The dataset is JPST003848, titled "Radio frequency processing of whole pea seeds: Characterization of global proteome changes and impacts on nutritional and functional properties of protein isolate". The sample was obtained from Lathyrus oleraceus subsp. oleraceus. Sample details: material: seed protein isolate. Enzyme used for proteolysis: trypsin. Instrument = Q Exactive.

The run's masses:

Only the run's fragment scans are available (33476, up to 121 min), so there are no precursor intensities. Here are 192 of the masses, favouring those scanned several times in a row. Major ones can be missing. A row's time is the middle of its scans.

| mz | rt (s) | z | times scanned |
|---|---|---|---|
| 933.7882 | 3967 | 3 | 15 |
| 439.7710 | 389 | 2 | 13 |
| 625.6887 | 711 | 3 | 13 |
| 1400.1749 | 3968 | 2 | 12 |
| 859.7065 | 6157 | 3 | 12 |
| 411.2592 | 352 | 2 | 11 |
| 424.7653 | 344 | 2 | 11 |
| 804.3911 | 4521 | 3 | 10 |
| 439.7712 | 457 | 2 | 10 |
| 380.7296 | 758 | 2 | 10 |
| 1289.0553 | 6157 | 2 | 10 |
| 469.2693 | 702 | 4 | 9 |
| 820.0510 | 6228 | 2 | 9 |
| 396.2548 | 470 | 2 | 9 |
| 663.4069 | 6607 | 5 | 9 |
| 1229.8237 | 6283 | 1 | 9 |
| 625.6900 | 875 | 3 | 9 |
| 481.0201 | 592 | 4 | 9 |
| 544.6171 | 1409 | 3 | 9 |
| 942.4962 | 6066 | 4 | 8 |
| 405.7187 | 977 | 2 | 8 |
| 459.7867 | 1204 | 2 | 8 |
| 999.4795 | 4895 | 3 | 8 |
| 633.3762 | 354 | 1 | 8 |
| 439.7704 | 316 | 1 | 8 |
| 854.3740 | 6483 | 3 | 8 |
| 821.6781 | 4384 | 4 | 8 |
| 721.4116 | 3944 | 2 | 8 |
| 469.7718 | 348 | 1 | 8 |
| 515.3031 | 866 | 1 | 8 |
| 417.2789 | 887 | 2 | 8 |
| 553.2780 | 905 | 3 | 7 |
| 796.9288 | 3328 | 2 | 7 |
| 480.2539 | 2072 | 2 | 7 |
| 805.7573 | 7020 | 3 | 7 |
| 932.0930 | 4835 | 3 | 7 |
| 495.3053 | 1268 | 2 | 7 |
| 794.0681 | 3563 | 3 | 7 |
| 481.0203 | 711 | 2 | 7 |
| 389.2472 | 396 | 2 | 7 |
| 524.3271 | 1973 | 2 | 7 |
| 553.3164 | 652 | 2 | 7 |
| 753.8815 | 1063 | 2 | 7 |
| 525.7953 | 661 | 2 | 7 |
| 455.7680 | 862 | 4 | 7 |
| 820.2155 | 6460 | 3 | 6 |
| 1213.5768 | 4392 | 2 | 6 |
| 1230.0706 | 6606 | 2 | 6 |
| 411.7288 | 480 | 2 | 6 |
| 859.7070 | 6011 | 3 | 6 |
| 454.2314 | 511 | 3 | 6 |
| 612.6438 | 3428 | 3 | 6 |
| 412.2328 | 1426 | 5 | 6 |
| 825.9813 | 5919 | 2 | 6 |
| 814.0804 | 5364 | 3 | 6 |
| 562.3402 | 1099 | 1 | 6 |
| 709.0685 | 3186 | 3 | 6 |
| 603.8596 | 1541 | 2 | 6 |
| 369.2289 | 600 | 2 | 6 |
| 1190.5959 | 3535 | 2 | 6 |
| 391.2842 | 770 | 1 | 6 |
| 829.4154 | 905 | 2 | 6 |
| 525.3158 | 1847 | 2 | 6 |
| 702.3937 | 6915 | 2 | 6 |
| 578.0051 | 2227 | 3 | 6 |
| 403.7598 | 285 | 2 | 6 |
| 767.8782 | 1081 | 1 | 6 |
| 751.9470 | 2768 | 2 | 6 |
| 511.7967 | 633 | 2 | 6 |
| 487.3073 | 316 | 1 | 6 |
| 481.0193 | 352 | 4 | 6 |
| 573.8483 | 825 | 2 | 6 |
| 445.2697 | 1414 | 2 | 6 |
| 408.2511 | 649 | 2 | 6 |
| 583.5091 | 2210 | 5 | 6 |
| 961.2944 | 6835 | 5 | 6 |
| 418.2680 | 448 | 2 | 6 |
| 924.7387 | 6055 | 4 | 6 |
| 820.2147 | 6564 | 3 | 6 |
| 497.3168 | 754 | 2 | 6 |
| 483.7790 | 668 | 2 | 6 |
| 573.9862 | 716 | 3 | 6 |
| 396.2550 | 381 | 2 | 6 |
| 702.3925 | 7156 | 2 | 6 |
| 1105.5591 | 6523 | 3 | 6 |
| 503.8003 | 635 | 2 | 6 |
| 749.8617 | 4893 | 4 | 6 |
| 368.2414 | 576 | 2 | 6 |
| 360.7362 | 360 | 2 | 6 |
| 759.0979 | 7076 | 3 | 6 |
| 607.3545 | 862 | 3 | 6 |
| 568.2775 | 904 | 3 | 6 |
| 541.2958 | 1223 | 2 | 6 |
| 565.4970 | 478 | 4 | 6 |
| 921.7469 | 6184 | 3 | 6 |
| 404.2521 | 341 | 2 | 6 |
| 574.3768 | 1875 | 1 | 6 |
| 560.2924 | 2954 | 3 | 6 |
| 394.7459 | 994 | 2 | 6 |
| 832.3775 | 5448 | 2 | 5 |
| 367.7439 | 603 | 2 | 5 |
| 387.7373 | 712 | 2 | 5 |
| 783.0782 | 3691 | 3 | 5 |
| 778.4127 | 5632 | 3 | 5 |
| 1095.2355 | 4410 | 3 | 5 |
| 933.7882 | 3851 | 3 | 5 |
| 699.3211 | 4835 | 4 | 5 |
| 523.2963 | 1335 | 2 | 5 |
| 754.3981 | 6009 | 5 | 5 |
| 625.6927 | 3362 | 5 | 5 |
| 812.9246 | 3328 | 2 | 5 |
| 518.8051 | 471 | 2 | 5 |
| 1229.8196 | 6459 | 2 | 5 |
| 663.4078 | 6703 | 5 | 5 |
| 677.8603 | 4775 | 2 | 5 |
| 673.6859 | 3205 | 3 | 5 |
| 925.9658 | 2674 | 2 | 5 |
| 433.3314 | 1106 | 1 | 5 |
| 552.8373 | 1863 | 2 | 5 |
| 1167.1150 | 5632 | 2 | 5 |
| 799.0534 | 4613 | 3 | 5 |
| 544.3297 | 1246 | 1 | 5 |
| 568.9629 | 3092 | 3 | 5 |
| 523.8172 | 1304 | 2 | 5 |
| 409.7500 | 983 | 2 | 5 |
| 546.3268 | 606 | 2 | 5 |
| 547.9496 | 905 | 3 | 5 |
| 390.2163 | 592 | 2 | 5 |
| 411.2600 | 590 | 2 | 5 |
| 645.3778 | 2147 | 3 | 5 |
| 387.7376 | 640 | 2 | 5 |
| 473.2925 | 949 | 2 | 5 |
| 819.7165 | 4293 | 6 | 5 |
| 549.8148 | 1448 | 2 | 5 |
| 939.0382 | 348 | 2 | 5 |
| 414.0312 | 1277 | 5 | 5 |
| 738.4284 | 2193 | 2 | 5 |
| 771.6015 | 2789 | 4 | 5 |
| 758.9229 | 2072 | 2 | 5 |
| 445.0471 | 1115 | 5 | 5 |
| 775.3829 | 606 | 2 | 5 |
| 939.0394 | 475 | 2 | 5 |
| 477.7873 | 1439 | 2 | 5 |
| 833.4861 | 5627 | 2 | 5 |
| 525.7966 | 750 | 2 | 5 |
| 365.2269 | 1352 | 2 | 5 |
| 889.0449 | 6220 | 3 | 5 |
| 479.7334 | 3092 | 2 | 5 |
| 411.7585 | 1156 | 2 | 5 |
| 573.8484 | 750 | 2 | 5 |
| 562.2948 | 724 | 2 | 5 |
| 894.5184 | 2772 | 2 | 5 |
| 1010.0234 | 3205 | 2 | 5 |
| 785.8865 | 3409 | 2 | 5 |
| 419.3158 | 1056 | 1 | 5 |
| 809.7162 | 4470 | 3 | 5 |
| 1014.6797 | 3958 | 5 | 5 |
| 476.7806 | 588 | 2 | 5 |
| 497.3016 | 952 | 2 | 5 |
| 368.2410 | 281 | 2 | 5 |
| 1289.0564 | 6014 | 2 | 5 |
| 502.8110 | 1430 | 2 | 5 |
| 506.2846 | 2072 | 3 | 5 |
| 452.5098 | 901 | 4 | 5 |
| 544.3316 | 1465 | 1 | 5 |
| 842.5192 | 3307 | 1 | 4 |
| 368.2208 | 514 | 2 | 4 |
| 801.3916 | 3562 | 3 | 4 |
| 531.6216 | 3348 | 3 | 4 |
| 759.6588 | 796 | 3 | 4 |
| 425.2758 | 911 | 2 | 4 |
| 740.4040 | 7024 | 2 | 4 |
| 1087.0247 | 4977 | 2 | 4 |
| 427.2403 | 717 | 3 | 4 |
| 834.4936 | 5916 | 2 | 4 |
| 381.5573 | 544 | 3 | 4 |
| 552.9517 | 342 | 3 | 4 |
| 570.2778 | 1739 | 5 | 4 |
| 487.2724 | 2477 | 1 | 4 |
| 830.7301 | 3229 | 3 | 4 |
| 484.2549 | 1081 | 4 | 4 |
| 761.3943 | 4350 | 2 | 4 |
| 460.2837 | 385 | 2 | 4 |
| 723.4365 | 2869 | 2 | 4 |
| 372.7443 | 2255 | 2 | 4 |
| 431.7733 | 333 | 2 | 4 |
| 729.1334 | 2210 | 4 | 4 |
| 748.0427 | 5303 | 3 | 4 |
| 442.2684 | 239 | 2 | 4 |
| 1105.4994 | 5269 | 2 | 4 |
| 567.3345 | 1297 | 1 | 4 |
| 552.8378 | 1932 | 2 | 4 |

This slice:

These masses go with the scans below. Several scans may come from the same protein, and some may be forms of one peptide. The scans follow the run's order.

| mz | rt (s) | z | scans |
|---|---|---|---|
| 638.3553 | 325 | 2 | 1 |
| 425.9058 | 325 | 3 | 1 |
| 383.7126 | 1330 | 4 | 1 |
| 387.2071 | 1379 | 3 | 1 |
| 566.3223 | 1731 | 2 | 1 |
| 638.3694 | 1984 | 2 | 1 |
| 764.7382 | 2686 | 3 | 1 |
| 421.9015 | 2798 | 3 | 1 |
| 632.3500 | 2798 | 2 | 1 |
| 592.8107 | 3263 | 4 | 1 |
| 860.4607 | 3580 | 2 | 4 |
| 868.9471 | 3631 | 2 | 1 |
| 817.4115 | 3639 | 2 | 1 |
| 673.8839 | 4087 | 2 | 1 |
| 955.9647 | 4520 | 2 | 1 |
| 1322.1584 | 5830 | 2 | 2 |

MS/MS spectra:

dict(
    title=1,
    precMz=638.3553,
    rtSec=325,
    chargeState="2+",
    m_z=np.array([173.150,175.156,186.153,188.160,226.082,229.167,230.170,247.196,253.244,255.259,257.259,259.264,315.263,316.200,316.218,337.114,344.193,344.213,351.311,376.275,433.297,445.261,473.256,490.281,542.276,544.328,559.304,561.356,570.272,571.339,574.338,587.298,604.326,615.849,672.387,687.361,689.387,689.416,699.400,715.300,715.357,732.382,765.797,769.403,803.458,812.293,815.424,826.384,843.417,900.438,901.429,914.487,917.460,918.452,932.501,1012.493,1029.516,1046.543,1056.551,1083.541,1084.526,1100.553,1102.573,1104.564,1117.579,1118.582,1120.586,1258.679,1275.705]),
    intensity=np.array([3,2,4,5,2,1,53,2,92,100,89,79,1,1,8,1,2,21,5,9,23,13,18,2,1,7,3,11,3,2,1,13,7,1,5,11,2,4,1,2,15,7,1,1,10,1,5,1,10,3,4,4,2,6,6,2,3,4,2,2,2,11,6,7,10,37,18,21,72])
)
Ion assignments: 230.170 is tag ion, 316.218 is a1, 344.213 is b1, 376.275 is y1, 433.297 is y2, 445.261 is a2, 473.256 is b2, 544.328 is y3-NH3, 559.304 is a3, 561.356 is y3, 570.272 is b3-NH3, 587.298 is b3, 672.387 is y4-NH3, 687.361 is a4, 689.416 is y4, 715.357 is b4, 803.458 is y5, 815.424 is a5, 826.384 is b5-NH3, 843.417 is b5, 900.438 is b6, 914.487 is y6-H2O, 932.501 is y6, 1275.705 is precursor
Candidate peptides:
#1 (+229.16)-NENQQGK(+229.16)	99%
From: Cupin type-1 domain-containing protein (KIW84_056028, A0A9D4X1R0)

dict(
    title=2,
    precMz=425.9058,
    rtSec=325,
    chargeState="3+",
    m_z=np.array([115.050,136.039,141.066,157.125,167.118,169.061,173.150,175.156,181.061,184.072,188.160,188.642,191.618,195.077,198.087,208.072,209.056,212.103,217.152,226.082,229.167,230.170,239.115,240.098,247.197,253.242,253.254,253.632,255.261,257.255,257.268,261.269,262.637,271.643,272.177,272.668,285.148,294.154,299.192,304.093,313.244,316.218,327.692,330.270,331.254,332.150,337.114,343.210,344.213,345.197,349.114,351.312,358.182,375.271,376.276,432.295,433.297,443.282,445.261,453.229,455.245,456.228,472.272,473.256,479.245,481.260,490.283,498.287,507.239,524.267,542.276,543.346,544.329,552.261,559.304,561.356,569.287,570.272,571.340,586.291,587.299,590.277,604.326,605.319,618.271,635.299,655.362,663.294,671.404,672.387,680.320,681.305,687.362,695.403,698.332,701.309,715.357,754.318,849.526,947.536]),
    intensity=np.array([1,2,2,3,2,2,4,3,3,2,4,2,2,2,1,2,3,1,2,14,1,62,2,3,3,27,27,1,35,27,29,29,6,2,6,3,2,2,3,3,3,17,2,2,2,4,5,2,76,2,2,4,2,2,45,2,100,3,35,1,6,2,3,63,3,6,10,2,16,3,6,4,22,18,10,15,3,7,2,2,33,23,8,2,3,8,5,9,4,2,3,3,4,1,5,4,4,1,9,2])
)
The same neutral mass as scan 1, in a different charge state and at about the same time. The peaks in common include scan 1's b1, b2, b3, b4, y1, y2 and y3.
Ion assignments: 188.642 is y1^2, 217.152 is y2^2, 230.170 is tag ion, 272.668 is y3-NH3^2, 316.218 is a1, 344.213 is b1, 376.276 is y1, 433.297 is y2, 445.261 is a2, 455.245 is b2-H2O, 456.228 is b2-NH3, 473.256 is b2, 543.346 is y3-H2O, 544.329 is y3-NH3, 559.304 is a3, 561.356 is y3, 569.287 is b3-H2O, 570.272 is b3-NH3, 587.299 is b3, 671.404 is y4-H2O, 672.387 is y4-NH3, 687.362 is a4, 698.332 is b4-NH3, 715.357 is b4
Candidate peptides:
#1 (+229.16)-NENQQGK(+229.16)	99%
From: Cupin type-1 domain-containing protein (KIW84_056028, A0A9D4X1R0)

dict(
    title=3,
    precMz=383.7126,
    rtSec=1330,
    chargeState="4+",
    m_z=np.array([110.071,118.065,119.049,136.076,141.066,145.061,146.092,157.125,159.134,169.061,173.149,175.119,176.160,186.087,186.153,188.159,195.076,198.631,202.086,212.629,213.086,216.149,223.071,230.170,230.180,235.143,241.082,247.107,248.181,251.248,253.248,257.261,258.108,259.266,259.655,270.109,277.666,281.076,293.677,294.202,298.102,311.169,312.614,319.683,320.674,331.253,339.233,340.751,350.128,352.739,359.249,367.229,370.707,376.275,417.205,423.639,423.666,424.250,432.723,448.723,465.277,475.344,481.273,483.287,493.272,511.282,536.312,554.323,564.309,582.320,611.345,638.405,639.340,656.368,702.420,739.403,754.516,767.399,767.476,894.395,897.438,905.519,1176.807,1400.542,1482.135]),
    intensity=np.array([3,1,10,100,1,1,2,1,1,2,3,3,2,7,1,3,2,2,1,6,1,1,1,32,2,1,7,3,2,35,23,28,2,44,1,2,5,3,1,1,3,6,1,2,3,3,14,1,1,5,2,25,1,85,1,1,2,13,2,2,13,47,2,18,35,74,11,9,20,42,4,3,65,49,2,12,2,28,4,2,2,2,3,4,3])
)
Ion assignments: no assignments
Candidate peptides: unidentified
Several fragments fit a peptide of similar m/z: (+229.16)-HGSAGQEYVK(+229.16)/4 at m/z 384.22, with 376.275 is y1, 424.250 is b2, 475.344 is y2, 511.282 is b3, 582.320 is b4, 638.405 is y3, 639.340 is b5, 767.399 is b6

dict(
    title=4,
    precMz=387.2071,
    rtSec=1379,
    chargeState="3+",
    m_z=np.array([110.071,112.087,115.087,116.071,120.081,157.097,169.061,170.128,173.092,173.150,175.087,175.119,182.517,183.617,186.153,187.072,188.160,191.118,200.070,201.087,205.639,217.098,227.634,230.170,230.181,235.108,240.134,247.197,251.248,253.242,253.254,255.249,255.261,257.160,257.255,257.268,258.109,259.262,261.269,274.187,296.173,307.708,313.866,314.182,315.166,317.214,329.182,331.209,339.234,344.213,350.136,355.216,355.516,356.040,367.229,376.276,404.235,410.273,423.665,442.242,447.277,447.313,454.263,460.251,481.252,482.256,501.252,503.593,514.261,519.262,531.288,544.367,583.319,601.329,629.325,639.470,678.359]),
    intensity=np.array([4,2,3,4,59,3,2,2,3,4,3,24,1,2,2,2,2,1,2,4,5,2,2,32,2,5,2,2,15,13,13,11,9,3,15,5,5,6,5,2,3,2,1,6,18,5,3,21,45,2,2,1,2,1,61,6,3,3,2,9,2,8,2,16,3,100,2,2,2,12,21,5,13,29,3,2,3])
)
Ion assignments: 110.071 is imm H, 112.087 is imm R-NH3, 120.081 is imm F, 157.097 is GV internal, 169.061 is EG-H2O internal, 173.092 is AE-CO internal, 175.119 is y1, 187.072 is EG internal, 201.087 is AE internal, 230.170 is tag ion, 257.160 is y2-NH3, 258.109 is AEG internal, 274.187 is y2, 314.182 is y3-NH3, 315.166 is b3^2, 331.209 is y3, 339.234 is a1, 367.229 is b1, 442.242 is y4-H2O, 454.263 is a2, 460.251 is y4, 482.256 is b2, 514.261 is y5-NH3, 531.288 is y5, 601.329 is a3, 629.325 is b3, 678.359 is y6
Candidate peptides:
#1 (+229.16)-HDFAEGVR	99%
From: 3-hydroxyisobutyryl-CoA hydrolase (KIW84_070375, A0A9D4VHU9)

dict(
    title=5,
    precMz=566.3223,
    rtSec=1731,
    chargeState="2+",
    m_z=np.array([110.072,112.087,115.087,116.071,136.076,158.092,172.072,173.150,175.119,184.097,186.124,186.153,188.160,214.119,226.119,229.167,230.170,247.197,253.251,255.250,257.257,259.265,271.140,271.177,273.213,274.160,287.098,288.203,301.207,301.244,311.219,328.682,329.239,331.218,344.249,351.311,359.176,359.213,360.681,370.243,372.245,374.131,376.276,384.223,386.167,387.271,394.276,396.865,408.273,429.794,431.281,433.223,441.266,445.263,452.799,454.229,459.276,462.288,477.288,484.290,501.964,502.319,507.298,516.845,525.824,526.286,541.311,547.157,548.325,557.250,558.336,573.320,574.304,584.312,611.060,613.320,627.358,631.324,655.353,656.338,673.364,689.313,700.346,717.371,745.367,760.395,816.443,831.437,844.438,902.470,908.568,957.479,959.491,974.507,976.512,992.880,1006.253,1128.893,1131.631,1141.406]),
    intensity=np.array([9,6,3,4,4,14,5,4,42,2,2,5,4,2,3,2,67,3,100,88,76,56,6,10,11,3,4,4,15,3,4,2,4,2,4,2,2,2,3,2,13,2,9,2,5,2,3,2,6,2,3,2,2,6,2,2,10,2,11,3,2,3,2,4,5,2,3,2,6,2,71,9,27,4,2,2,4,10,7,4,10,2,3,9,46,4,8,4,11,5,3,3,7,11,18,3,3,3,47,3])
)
Ion assignments: 112.087 is imm R-NH3, 158.092 is y1-NH3, 175.119 is y1, 230.170 is tag ion, 271.140 is GNV internal, 271.177 is y2-NH3, 273.213 is a1, 287.098 is N(+0.98)GN internal, 288.203 is y2, 301.207 is b1, 344.249 is a2, 370.243 is y3-NH3, 372.245 is b2, 374.131 is SN(+0.98)GN internal, 384.223 is GNVL internal, 386.167 is N(+0.98)GNV internal, 387.271 is y3, 431.281 is a3, 441.266 is b3-H2O, 459.276 is b3, 484.290 is y4-NH3, 541.311 is y5-NH3, 558.336 is y5, 574.304 is b4, 613.320 is b5-H2O, 631.324 is b5, 656.338 is y6-NH3, 673.364 is y6, 717.371 is a6, 745.367 is b6, 760.395 is y7, 816.443 is a7, 831.437 is y8, 844.438 is b7, 1131.631 is precursor
Candidate peptides:
#1 (+229.16)-AASN(+0.98)GNVLR	99%
From: Homoserine dehydrogenase (KIW84_053268, A0A9D4WQ07)

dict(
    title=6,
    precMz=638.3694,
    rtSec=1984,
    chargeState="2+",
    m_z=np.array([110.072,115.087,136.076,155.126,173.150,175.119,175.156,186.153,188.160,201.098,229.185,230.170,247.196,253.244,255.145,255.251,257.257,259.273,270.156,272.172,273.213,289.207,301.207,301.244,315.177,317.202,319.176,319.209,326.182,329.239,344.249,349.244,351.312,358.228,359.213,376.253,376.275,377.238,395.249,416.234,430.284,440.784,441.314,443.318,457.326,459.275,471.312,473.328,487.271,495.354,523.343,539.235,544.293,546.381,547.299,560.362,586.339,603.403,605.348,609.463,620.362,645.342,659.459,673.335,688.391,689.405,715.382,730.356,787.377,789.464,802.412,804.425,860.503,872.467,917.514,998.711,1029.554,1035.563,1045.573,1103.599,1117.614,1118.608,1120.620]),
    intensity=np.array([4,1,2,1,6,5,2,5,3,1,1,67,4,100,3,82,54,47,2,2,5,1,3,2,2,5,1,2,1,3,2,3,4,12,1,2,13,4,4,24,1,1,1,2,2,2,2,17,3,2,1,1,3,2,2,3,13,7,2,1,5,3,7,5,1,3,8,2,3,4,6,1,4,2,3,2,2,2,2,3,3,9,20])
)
Ion assignments: 230.170 is tag ion, 273.213 is a1, 301.207 is b1, 376.275 is y1, 416.234 is b2, 459.275 is a3, 487.271 is b3, 544.293 is b4, 546.381 is y3, 603.403 is y4, 645.342 is a5, 673.335 is b5, 730.356 is b6, 787.377 is b7, 789.464 is y6, 860.503 is y7
Candidate peptides:
#1 (+229.16)-ADAGEGGLK(+229.16)	90%
From: isopentenyl-diphosphate Delta-isomerase (KIW84_033422, A0A9D4Y0M5)
Another precursor seems to contribute: (+229.16)-QLDESPK(+229.16)/2 at m/z 637.87, with 471.312 is b2, 473.328 is y2, 560.362 is y3, 586.339 is b3, 689.405 is y4, 715.382 is b4, 802.412 is b5, 804.425 is y5, 917.514 is y6

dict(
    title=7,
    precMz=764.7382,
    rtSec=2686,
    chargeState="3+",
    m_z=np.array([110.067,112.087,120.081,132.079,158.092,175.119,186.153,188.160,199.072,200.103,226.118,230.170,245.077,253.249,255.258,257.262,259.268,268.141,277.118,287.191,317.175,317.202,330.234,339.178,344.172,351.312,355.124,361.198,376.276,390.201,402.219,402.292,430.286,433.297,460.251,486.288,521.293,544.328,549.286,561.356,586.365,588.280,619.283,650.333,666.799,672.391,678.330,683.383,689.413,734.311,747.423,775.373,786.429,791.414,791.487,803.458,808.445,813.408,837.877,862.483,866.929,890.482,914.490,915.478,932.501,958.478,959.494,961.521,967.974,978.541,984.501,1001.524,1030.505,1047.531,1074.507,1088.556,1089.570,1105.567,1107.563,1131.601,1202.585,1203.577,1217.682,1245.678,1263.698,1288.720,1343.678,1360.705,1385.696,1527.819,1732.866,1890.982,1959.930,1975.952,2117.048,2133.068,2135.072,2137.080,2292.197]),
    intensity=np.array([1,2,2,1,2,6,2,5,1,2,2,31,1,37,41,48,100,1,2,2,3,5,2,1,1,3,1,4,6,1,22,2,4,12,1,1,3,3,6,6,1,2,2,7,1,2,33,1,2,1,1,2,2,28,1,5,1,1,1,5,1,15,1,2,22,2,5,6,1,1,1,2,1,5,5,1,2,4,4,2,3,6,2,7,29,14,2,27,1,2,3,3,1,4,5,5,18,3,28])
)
Against scan 1, this peptide measures about 1016.50 Da heavier. The peaks in common include scan 1's y1, y2, y3, y4, y5 and y6. Moved by the same mass: that scan's b1 to 1360.705 (b10 here).
Ion assignments: 112.087 is imm R-NH3, 120.081 is imm F, 230.170 is tag ion, 287.191 is b1, 376.276 is y1, 390.201 is FEL internal, 402.219 is b2, 433.297 is y2, 521.293 is a3, 544.328 is y3-NH3, 549.286 is b3, 561.356 is y3, 650.333 is a4, 672.391 is y4-NH3, 678.330 is b4, 689.413 is y4, 786.429 is y5-NH3, 791.414 is b5, 803.458 is y5, 862.483 is a6, 890.482 is b6, 914.490 is y6-H2O, 915.478 is y6-NH3, 932.501 is y6, 961.521 is b7, 1030.505 is y7-NH3, 1047.531 is y7, 1089.570 is b8, 1217.682 is a9, 1245.678 is b9, 1343.678 is b10-NH3, 1360.705 is b10, 1385.696 is y10-NH3, 1890.982 is y14, 2292.197 is precursor
Candidate peptides:
#1 (+229.16)-GDFELVAQRN(+0.98)ENQQGK(+229.16)	99%
From: Cupin type-1 domain-containing protein (KIW84_056028, A0A9D4X1R0)

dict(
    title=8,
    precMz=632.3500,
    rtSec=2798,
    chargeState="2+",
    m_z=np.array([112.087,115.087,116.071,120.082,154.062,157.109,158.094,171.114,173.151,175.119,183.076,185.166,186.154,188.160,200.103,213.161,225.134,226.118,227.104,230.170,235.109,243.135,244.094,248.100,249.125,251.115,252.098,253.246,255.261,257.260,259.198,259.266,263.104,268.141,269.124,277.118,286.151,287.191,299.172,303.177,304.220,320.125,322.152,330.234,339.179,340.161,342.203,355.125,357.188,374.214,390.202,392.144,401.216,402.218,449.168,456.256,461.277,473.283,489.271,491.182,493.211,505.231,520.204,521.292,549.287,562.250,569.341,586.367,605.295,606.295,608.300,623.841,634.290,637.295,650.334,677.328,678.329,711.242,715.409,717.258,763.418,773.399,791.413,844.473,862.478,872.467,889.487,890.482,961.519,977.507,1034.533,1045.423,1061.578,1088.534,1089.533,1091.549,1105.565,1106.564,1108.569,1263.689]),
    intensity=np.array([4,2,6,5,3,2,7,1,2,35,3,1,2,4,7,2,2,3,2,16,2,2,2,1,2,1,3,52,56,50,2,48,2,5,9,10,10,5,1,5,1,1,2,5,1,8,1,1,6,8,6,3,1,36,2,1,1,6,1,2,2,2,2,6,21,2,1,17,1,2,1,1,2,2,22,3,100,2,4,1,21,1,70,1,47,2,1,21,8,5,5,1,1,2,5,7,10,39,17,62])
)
Compared with scan 7, the neutral mass is about 1028.51 Da lighter. The peaks in common include scan 7's b1, b2, b3, b4, b5, b6 and b7. Moved by the same mass: that scan's y14 to 862.478 (y7 here).
Ion assignments: 112.087 is imm R-NH3, 120.082 is imm F, 157.109 is y1-H2O, 158.094 is y1-NH3, 171.114 is VA internal, 175.119 is y1, 185.166 is LV-CO internal, 200.103 is AQ internal, 213.161 is LV internal, 230.170 is tag ion, 235.109 is DF-CO internal, 243.135 is EL internal, 249.125 is FE-CO internal, 259.198 is a1, 263.104 is DF internal, 277.118 is FE internal, 286.151 is y2-NH3, 287.191 is b1, 299.172 is VAQ internal, 303.177 is y2, 342.203 is ELV internal, 357.188 is y3-NH3, 374.214 is y3, 390.202 is FEL internal, 392.144 is DFE internal, 402.218 is b2, 456.256 is y4-NH3, 473.283 is y4, 489.271 is FELV internal, 505.231 is DFEL internal, 521.292 is a3, 549.287 is b3, 569.341 is y5-NH3, 586.367 is y5, 623.841 is precursor-NH3^2, 650.334 is a4, 678.329 is b4, 715.409 is y6, 763.418 is a5, 773.399 is b5-H2O, 791.413 is b5, 844.473 is y7-H2O, 862.478 is y7, 872.467 is b6-H2O, 890.482 is b6, 961.519 is b7, 977.507 is y8, 1263.689 is precursor
Candidate peptides:
#1 (+229.16)-GDFELVAQR	99%
From: Cupin type-1 domain-containing protein (KIW84_056028, A0A9D4X1R0)

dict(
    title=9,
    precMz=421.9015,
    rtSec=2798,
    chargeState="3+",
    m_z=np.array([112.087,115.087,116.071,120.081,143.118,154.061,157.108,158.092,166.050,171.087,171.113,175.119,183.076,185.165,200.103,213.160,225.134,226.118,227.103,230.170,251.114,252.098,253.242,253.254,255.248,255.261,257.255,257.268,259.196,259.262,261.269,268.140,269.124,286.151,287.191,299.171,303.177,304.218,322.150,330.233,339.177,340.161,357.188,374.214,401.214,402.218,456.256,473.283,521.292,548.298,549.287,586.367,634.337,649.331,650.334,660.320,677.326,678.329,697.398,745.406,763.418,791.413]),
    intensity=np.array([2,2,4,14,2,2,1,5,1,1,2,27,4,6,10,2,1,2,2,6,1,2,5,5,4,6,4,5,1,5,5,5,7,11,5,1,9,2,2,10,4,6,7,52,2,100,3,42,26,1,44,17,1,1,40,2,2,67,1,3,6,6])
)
Same neutral mass as scan 8, at another charge and at about the same time. The peaks in common include that scan's b3, b4, b5, y1, y2, y3, y4 and y5.
Ion assignments: 112.087 is imm R-NH3, 120.081 is imm F, 143.118 is VA-CO internal, 157.108 is y1-H2O, 158.092 is y1-NH3, 171.113 is VA internal, 175.119 is y1, 185.165 is LV-CO internal, 200.103 is AQ internal, 213.160 is LV internal, 230.170 is tag ion, 259.196 is a1, 286.151 is y2-NH3, 287.191 is b1, 299.171 is VAQ internal, 303.177 is y2, 357.188 is y3-NH3, 374.214 is y3, 402.218 is b2, 456.256 is y4-NH3, 473.283 is y4, 521.292 is a3, 549.287 is b3, 586.367 is y5, 650.334 is a4, 660.320 is b4-H2O, 678.329 is b4, 697.398 is y6-H2O, 763.418 is a5, 791.413 is b5
Candidate peptides:
#1 (+229.16)-GDFELVAQR	99%
From: Cupin type-1 domain-containing protein (KIW84_056028, A0A9D4X1R0)

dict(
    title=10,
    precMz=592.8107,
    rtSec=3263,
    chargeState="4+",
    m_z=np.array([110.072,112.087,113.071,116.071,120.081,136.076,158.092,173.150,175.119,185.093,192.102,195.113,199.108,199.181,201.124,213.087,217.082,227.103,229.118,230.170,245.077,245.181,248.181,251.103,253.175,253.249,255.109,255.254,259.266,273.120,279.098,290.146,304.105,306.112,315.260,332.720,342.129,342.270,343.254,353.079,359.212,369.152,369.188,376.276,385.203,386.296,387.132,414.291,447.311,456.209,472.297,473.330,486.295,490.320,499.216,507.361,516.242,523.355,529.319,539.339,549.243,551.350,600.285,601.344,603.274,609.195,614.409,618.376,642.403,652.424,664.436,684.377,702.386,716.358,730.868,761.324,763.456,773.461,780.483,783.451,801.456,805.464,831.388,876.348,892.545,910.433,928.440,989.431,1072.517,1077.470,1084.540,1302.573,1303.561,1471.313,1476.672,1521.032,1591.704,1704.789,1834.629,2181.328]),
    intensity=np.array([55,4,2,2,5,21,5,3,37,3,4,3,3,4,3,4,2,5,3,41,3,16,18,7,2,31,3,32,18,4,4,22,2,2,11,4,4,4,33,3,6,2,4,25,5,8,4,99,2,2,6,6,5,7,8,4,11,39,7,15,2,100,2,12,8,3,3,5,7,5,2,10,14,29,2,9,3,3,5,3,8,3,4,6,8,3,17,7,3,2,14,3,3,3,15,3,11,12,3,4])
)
Ion assignments: 110.072 is imm H, 112.087 is imm R-NH3, 136.076 is imm Y, 158.092 is y1-NH3, 175.119 is y1, 185.093 is SP internal, 199.108 is PE-CO internal, 201.124 is LS internal, 213.087 is PD internal, 217.082 is ED-CO internal, 227.103 is PE internal, 229.118 is LD internal, 230.170 is tag ion, 245.077 is ED internal, 251.103 is DY-CO internal, 273.120 is y2-NH3, 279.098 is DY internal, 290.146 is y2, 315.260 is a1, 332.720 is b4^2, 342.129 is PED internal, 343.254 is b1, 369.188 is DRP internal, 386.296 is a2, 414.291 is b2, 456.209 is y8-NH3^2, 499.216 is y4-NH3, 516.242 is y4, 523.355 is a3, 549.243 is YNDR internal, 551.350 is b3, 600.285 is y10^2, 603.274 is y5, 664.436 is b4, 716.358 is y6, 831.388 is y7, 892.545 is b6, 910.433 is y8-H2O, 928.440 is y8, 1084.540 is y9, 1476.672 is y12, 1591.704 is y13, 1704.789 is y14
Candidate peptides:
#1 (+229.16)-IAHLLDYNDRPDLSPEDR	99%
From: phosphoenolpyruvate carboxylase (KIW84_064879, A0A9D4WDV9)

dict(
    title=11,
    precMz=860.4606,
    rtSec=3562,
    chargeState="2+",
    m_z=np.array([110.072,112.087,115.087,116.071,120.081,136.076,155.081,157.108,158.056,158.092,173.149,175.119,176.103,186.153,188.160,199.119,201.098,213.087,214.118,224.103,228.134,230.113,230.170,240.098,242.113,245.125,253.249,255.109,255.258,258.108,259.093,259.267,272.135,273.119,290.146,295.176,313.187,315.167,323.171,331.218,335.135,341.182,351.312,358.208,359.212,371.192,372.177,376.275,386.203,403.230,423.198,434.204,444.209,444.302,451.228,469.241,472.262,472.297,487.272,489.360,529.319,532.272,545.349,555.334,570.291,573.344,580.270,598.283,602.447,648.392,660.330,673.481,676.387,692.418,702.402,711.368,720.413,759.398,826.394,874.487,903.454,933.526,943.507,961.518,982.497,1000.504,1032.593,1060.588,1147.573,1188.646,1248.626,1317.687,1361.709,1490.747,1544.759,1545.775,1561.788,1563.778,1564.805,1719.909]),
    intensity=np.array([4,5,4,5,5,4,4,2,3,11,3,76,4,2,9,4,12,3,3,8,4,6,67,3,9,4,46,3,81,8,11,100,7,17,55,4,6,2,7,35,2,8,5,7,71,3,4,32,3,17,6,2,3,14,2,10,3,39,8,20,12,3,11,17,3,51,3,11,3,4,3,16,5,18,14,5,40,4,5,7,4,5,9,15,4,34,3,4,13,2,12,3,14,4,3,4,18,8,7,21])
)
Ion assignments: 112.087 is imm R-NH3, 157.108 is y1-H2O, 158.092 is y1-NH3, 175.119 is y1, 230.170 is tag ion, 331.218 is a1, 359.212 is b1, 444.302 is a2, 472.297 is b2, 532.272 is y4, 545.349 is a3, 555.334 is b3-H2O, 573.344 is b3, 1147.573 is y9, 1188.646 is b8, 1248.626 is y10, 1361.709 is y11, 1719.909 is precursor
Candidate peptides:
#1 (+229.16)-EITSIWQTDELR	70%
#2 (+229.16)-EITSIWQTEDLR	15%
#3 (+229.16)-EITSIWTQDELR	5%
The peaks leave doubt about the order of one residue pair.
From: phosphoenolpyruvate carboxylase (KIW84_064879, A0A9D4WDV9), if the peptide is right

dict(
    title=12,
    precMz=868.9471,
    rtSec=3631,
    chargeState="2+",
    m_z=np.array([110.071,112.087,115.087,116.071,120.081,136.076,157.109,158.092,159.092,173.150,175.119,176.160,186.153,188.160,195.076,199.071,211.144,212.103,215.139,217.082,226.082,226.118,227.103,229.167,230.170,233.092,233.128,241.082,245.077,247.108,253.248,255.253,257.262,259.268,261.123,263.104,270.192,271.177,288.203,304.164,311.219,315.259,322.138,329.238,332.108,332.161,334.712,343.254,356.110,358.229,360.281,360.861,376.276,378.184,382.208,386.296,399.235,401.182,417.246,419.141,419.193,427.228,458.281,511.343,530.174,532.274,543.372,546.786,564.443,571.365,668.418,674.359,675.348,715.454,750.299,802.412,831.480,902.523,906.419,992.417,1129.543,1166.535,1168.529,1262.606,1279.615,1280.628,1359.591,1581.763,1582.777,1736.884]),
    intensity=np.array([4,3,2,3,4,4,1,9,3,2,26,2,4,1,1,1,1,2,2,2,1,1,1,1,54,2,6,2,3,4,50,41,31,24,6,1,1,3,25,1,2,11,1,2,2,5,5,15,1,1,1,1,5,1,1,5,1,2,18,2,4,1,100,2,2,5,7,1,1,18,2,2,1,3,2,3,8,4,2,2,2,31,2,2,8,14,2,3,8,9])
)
Ion assignments: 112.087 is imm R-NH3, 136.076 is imm Y, 157.109 is y1-H2O, 158.092 is y1-NH3, 175.119 is y1, 199.071 is SE-H2O internal, 211.144 is IP internal, 217.082 is SE internal, 230.170 is tag ion, 233.128 is PY-CO internal, 245.077 is ED internal, 261.123 is PY internal, 270.192 is y2-H2O, 271.177 is y2-NH3, 288.203 is y2, 315.259 is a1, 322.138 is YAS internal, 332.108 is SED internal, 332.161 is PYA internal, 343.254 is b1, 399.235 is y3-H2O, 417.246 is y3, 419.141 is SSED internal, 419.193 is PYAS internal, 458.281 is b2, 532.274 is y4, 543.372 is a3, 571.365 is b3, 668.418 is b4, 831.480 is b5, 902.523 is b6, 906.419 is y8, 1166.535 is y10, 1279.615 is y11, 1736.884 is precursor
Candidate peptides:
#1 (+229.16)-IDIPYASSEDELR	99%
From: a variant or close relative of small monomeric GTPase (KIW84_030634, A0A9D4XNF1)

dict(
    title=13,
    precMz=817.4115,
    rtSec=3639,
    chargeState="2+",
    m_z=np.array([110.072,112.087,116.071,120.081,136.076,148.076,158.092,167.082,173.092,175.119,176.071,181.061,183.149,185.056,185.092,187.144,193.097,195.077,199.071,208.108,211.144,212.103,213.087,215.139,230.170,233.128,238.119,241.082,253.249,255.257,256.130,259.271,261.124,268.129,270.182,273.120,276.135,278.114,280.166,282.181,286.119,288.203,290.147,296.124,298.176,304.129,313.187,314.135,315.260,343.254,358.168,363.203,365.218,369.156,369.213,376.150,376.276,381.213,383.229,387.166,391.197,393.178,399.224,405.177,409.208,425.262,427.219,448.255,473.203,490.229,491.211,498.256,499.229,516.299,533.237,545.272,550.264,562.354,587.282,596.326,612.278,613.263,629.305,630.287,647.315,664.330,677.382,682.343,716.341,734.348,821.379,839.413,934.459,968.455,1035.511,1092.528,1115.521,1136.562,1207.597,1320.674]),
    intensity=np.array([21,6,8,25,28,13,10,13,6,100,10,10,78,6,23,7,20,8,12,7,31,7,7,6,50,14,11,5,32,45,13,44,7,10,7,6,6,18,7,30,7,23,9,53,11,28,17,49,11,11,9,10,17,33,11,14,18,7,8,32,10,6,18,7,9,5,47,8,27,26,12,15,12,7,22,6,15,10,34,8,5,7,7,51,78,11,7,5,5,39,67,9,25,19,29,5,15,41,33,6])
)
Ion assignments: 112.087 is imm R-NH3, 136.076 is imm Y, 158.092 is y1-NH3, 175.119 is y1, 199.071 is b2-H2O, 273.120 is y2-NH3, 280.166 is SPI-H2O internal, 282.181 is PIA internal, 290.147 is y2, 296.124 is b3-H2O, 298.176 is SPI internal, 314.135 is b3, 369.213 is SPIA internal, 376.150 is PYD internal, 383.229 is PIAT internal, 399.224 is a4, 409.208 is b4-H2O, 427.219 is b4, 473.203 is PPYD internal, 498.256 is b5, 533.237 is y4-NH3, 550.264 is y4, 629.305 is y5-H2O, 630.287 is y5-NH3, 647.315 is y5, 682.343 is b7-H2O, 716.341 is y6-H2O, 734.348 is y6, 821.379 is y7, 934.459 is y8, 1035.511 is y9, 1136.562 is y10, 1207.597 is y11, 1320.674 is y12
Candidate peptides:
#1 (+42.01)-SSPIATTLSSPPYDR	99%
From: Fe2OG dioxygenase domain-containing protein (KIW84_061262, A0A9D4W1Y6)

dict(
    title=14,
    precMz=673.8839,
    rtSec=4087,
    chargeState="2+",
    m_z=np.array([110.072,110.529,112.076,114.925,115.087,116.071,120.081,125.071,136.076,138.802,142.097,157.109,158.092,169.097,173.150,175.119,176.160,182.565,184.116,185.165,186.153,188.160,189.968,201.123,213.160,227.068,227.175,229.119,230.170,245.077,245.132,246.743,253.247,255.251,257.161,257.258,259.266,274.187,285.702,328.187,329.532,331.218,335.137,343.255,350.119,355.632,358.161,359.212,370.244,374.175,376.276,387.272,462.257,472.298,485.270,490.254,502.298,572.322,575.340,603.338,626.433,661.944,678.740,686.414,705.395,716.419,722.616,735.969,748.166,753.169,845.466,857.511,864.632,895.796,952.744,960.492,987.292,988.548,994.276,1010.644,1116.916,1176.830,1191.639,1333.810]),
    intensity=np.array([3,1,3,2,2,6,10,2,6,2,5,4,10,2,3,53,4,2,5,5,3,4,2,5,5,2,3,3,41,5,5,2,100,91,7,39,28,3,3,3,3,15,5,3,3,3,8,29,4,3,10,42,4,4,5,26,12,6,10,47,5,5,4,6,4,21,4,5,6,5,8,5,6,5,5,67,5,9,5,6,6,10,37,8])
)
Ion assignments: 157.109 is y1-H2O, 158.092 is y1-NH3, 175.119 is y1, 230.170 is tag ion, 257.161 is y2-NH3, 274.187 is y2, 328.187 is DLV internal, 331.218 is a1, 358.161 is IED internal, 359.212 is b1, 370.244 is y3-NH3, 387.272 is y3, 462.257 is a2, 485.270 is y4-NH3, 490.254 is b2, 502.298 is y4, 575.340 is a3, 603.338 is b3, 716.419 is b4, 845.466 is b5, 857.511 is y7, 960.492 is b6, 988.548 is y8
Candidate peptides:
#1 (+229.16)-EMLIEDLVR	99%
From: phosphoenolpyruvate carboxylase (KIW84_064879, A0A9D4WDV9)

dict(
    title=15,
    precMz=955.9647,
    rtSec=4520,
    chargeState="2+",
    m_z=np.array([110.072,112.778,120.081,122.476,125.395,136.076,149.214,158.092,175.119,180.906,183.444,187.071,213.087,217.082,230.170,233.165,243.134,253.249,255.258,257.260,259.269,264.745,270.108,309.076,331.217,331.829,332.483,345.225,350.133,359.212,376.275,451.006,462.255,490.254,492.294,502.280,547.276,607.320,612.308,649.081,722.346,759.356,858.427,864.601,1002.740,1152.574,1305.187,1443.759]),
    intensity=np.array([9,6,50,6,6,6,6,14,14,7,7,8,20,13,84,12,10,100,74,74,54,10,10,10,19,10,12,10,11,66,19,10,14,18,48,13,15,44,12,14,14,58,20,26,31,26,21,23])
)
Ion assignments: 120.081 is imm F, 158.092 is y1-NH3, 175.119 is y1, 230.170 is tag ion, 270.108 is GPD internal, 331.217 is a1, 345.225 is y3, 359.212 is b1, 462.255 is a2, 490.254 is b2, 492.294 is y4, 547.276 is b3, 607.320 is y5, 722.346 is y6, 759.356 is b5, 858.427 is b6, 1152.574 is y10
Candidate peptides:
#1 (+229.16)-EMGPDVMTVDDFLGR	99%
From: Homoserine dehydrogenase (KIW84_053268, A0A9D4WQ07)

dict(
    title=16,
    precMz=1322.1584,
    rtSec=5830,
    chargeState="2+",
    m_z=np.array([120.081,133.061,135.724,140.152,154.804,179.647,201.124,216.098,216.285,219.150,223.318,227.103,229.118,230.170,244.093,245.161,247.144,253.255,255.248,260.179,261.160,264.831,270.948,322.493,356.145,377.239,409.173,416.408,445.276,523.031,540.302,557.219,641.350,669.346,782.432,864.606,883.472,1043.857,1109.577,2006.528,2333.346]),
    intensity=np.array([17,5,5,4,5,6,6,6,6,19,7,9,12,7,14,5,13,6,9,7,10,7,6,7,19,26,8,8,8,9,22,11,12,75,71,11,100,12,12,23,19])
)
Ion assignments: 120.081 is imm F, 133.061 is y1, 201.124 is DL-CO internal, 216.098 is SQ internal, 219.150 is FV-CO internal, 227.103 is PE internal, 229.118 is DL internal, 230.170 is tag ion, 244.093 is EN internal, 247.144 is FV internal, 261.160 is IF internal, 356.145 is PEE internal, 377.239 is b1, 540.302 is b2, 557.219 is PEENS internal, 641.350 is a3, 669.346 is b3, 782.432 is b4, 883.472 is b5, 1109.577 is b7
Candidate peptides:
#1 (+229.16)-FYEITPEENSQLQDLDIFVN	90%
From: Cupin type-1 domain-containing protein (KIW84_056028, A0A9D4X1R0)

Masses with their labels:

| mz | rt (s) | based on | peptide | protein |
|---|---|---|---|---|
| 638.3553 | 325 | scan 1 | (+229.16)-NENQQGK(+229.16) | Cupin type-1 domain-containing protein (A0A9D4X1R0) |
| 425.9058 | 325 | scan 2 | (+229.16)-NENQQGK(+229.16) | Cupin type-1 domain-containing protein (A0A9D4X1R0) |
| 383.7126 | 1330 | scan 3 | unassigned | - |
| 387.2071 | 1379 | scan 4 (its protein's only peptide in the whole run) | (+229.16)-HDFAEGVR | 3-hydroxyisobutyryl-CoA hydrolase (A0A9D4VHU9) (rests on one peptide) |
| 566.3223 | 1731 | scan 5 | (+229.16)-AASN(+0.98)GNVLR | Homoserine dehydrogenase (A0A9D4WQ07) |
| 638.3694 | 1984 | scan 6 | (+229.16)-ADAGEGGLK(+229.16) | isopentenyl-diphosphate Delta-isomerase (A0A9D4Y0M5) |
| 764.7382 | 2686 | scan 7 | (+229.16)-GDFELVAQRN(+0.98)ENQQGK(+229.16) | Cupin type-1 domain-containing protein (A0A9D4X1R0) |
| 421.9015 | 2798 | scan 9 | (+229.16)-GDFELVAQR | Cupin type-1 domain-containing protein (A0A9D4X1R0) |
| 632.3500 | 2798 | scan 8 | (+229.16)-GDFELVAQR | Cupin type-1 domain-containing protein (A0A9D4X1R0) |
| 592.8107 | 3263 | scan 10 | (+229.16)-IAHLLDYNDRPDLSPEDR | phosphoenolpyruvate carboxylase (A0A9D4WDV9) |
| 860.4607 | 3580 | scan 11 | (+229.16)-EITSIWQTDELR (uncertain) | phosphoenolpyruvate carboxylase (A0A9D4WDV9), if the peptide is right |
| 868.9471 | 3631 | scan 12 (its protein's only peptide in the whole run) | (+229.16)-IDIPYASSEDELR | a variant or close relative of small monomeric GTPase (A0A9D4XNF1) (rests on one peptide) |
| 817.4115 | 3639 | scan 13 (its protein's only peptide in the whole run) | (+42.01)-SSPIATTLSSPPYDR | Fe2OG dioxygenase domain-containing protein (A0A9D4W1Y6) (rests on one peptide) |
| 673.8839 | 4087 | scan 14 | (+229.16)-EMLIEDLVR | phosphoenolpyruvate carboxylase (A0A9D4WDV9) |
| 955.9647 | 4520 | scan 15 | (+229.16)-EMGPDVMTVDDFLGR | Homoserine dehydrogenase (A0A9D4WQ07) |
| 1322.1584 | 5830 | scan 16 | (+229.16)-FYEITPEENSQLQDLDIFVN | Cupin type-1 domain-containing protein (A0A9D4X1R0) |

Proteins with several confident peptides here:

- Scans 1, 2, 7, 8, 9 and 16: 4 peptides of Cupin type-1 domain-containing protein (KIW84_056028, A0A9D4X1R0). These scans cover residues 270-289 and 318-333 of its 463 residues.
- Scans 5 and 15: 2 peptides of Homoserine dehydrogenase (KIW84_053268, A0A9D4WQ07). These scans cover residues 312-326 and 342-350 of its 423 residues.
- Scans 10 and 14: 2 peptides of phosphoenolpyruvate carboxylase (KIW84_064879, A0A9D4WDV9). These scans cover residues 170-196 of its 1040 residues. Scan 11 may belong here too.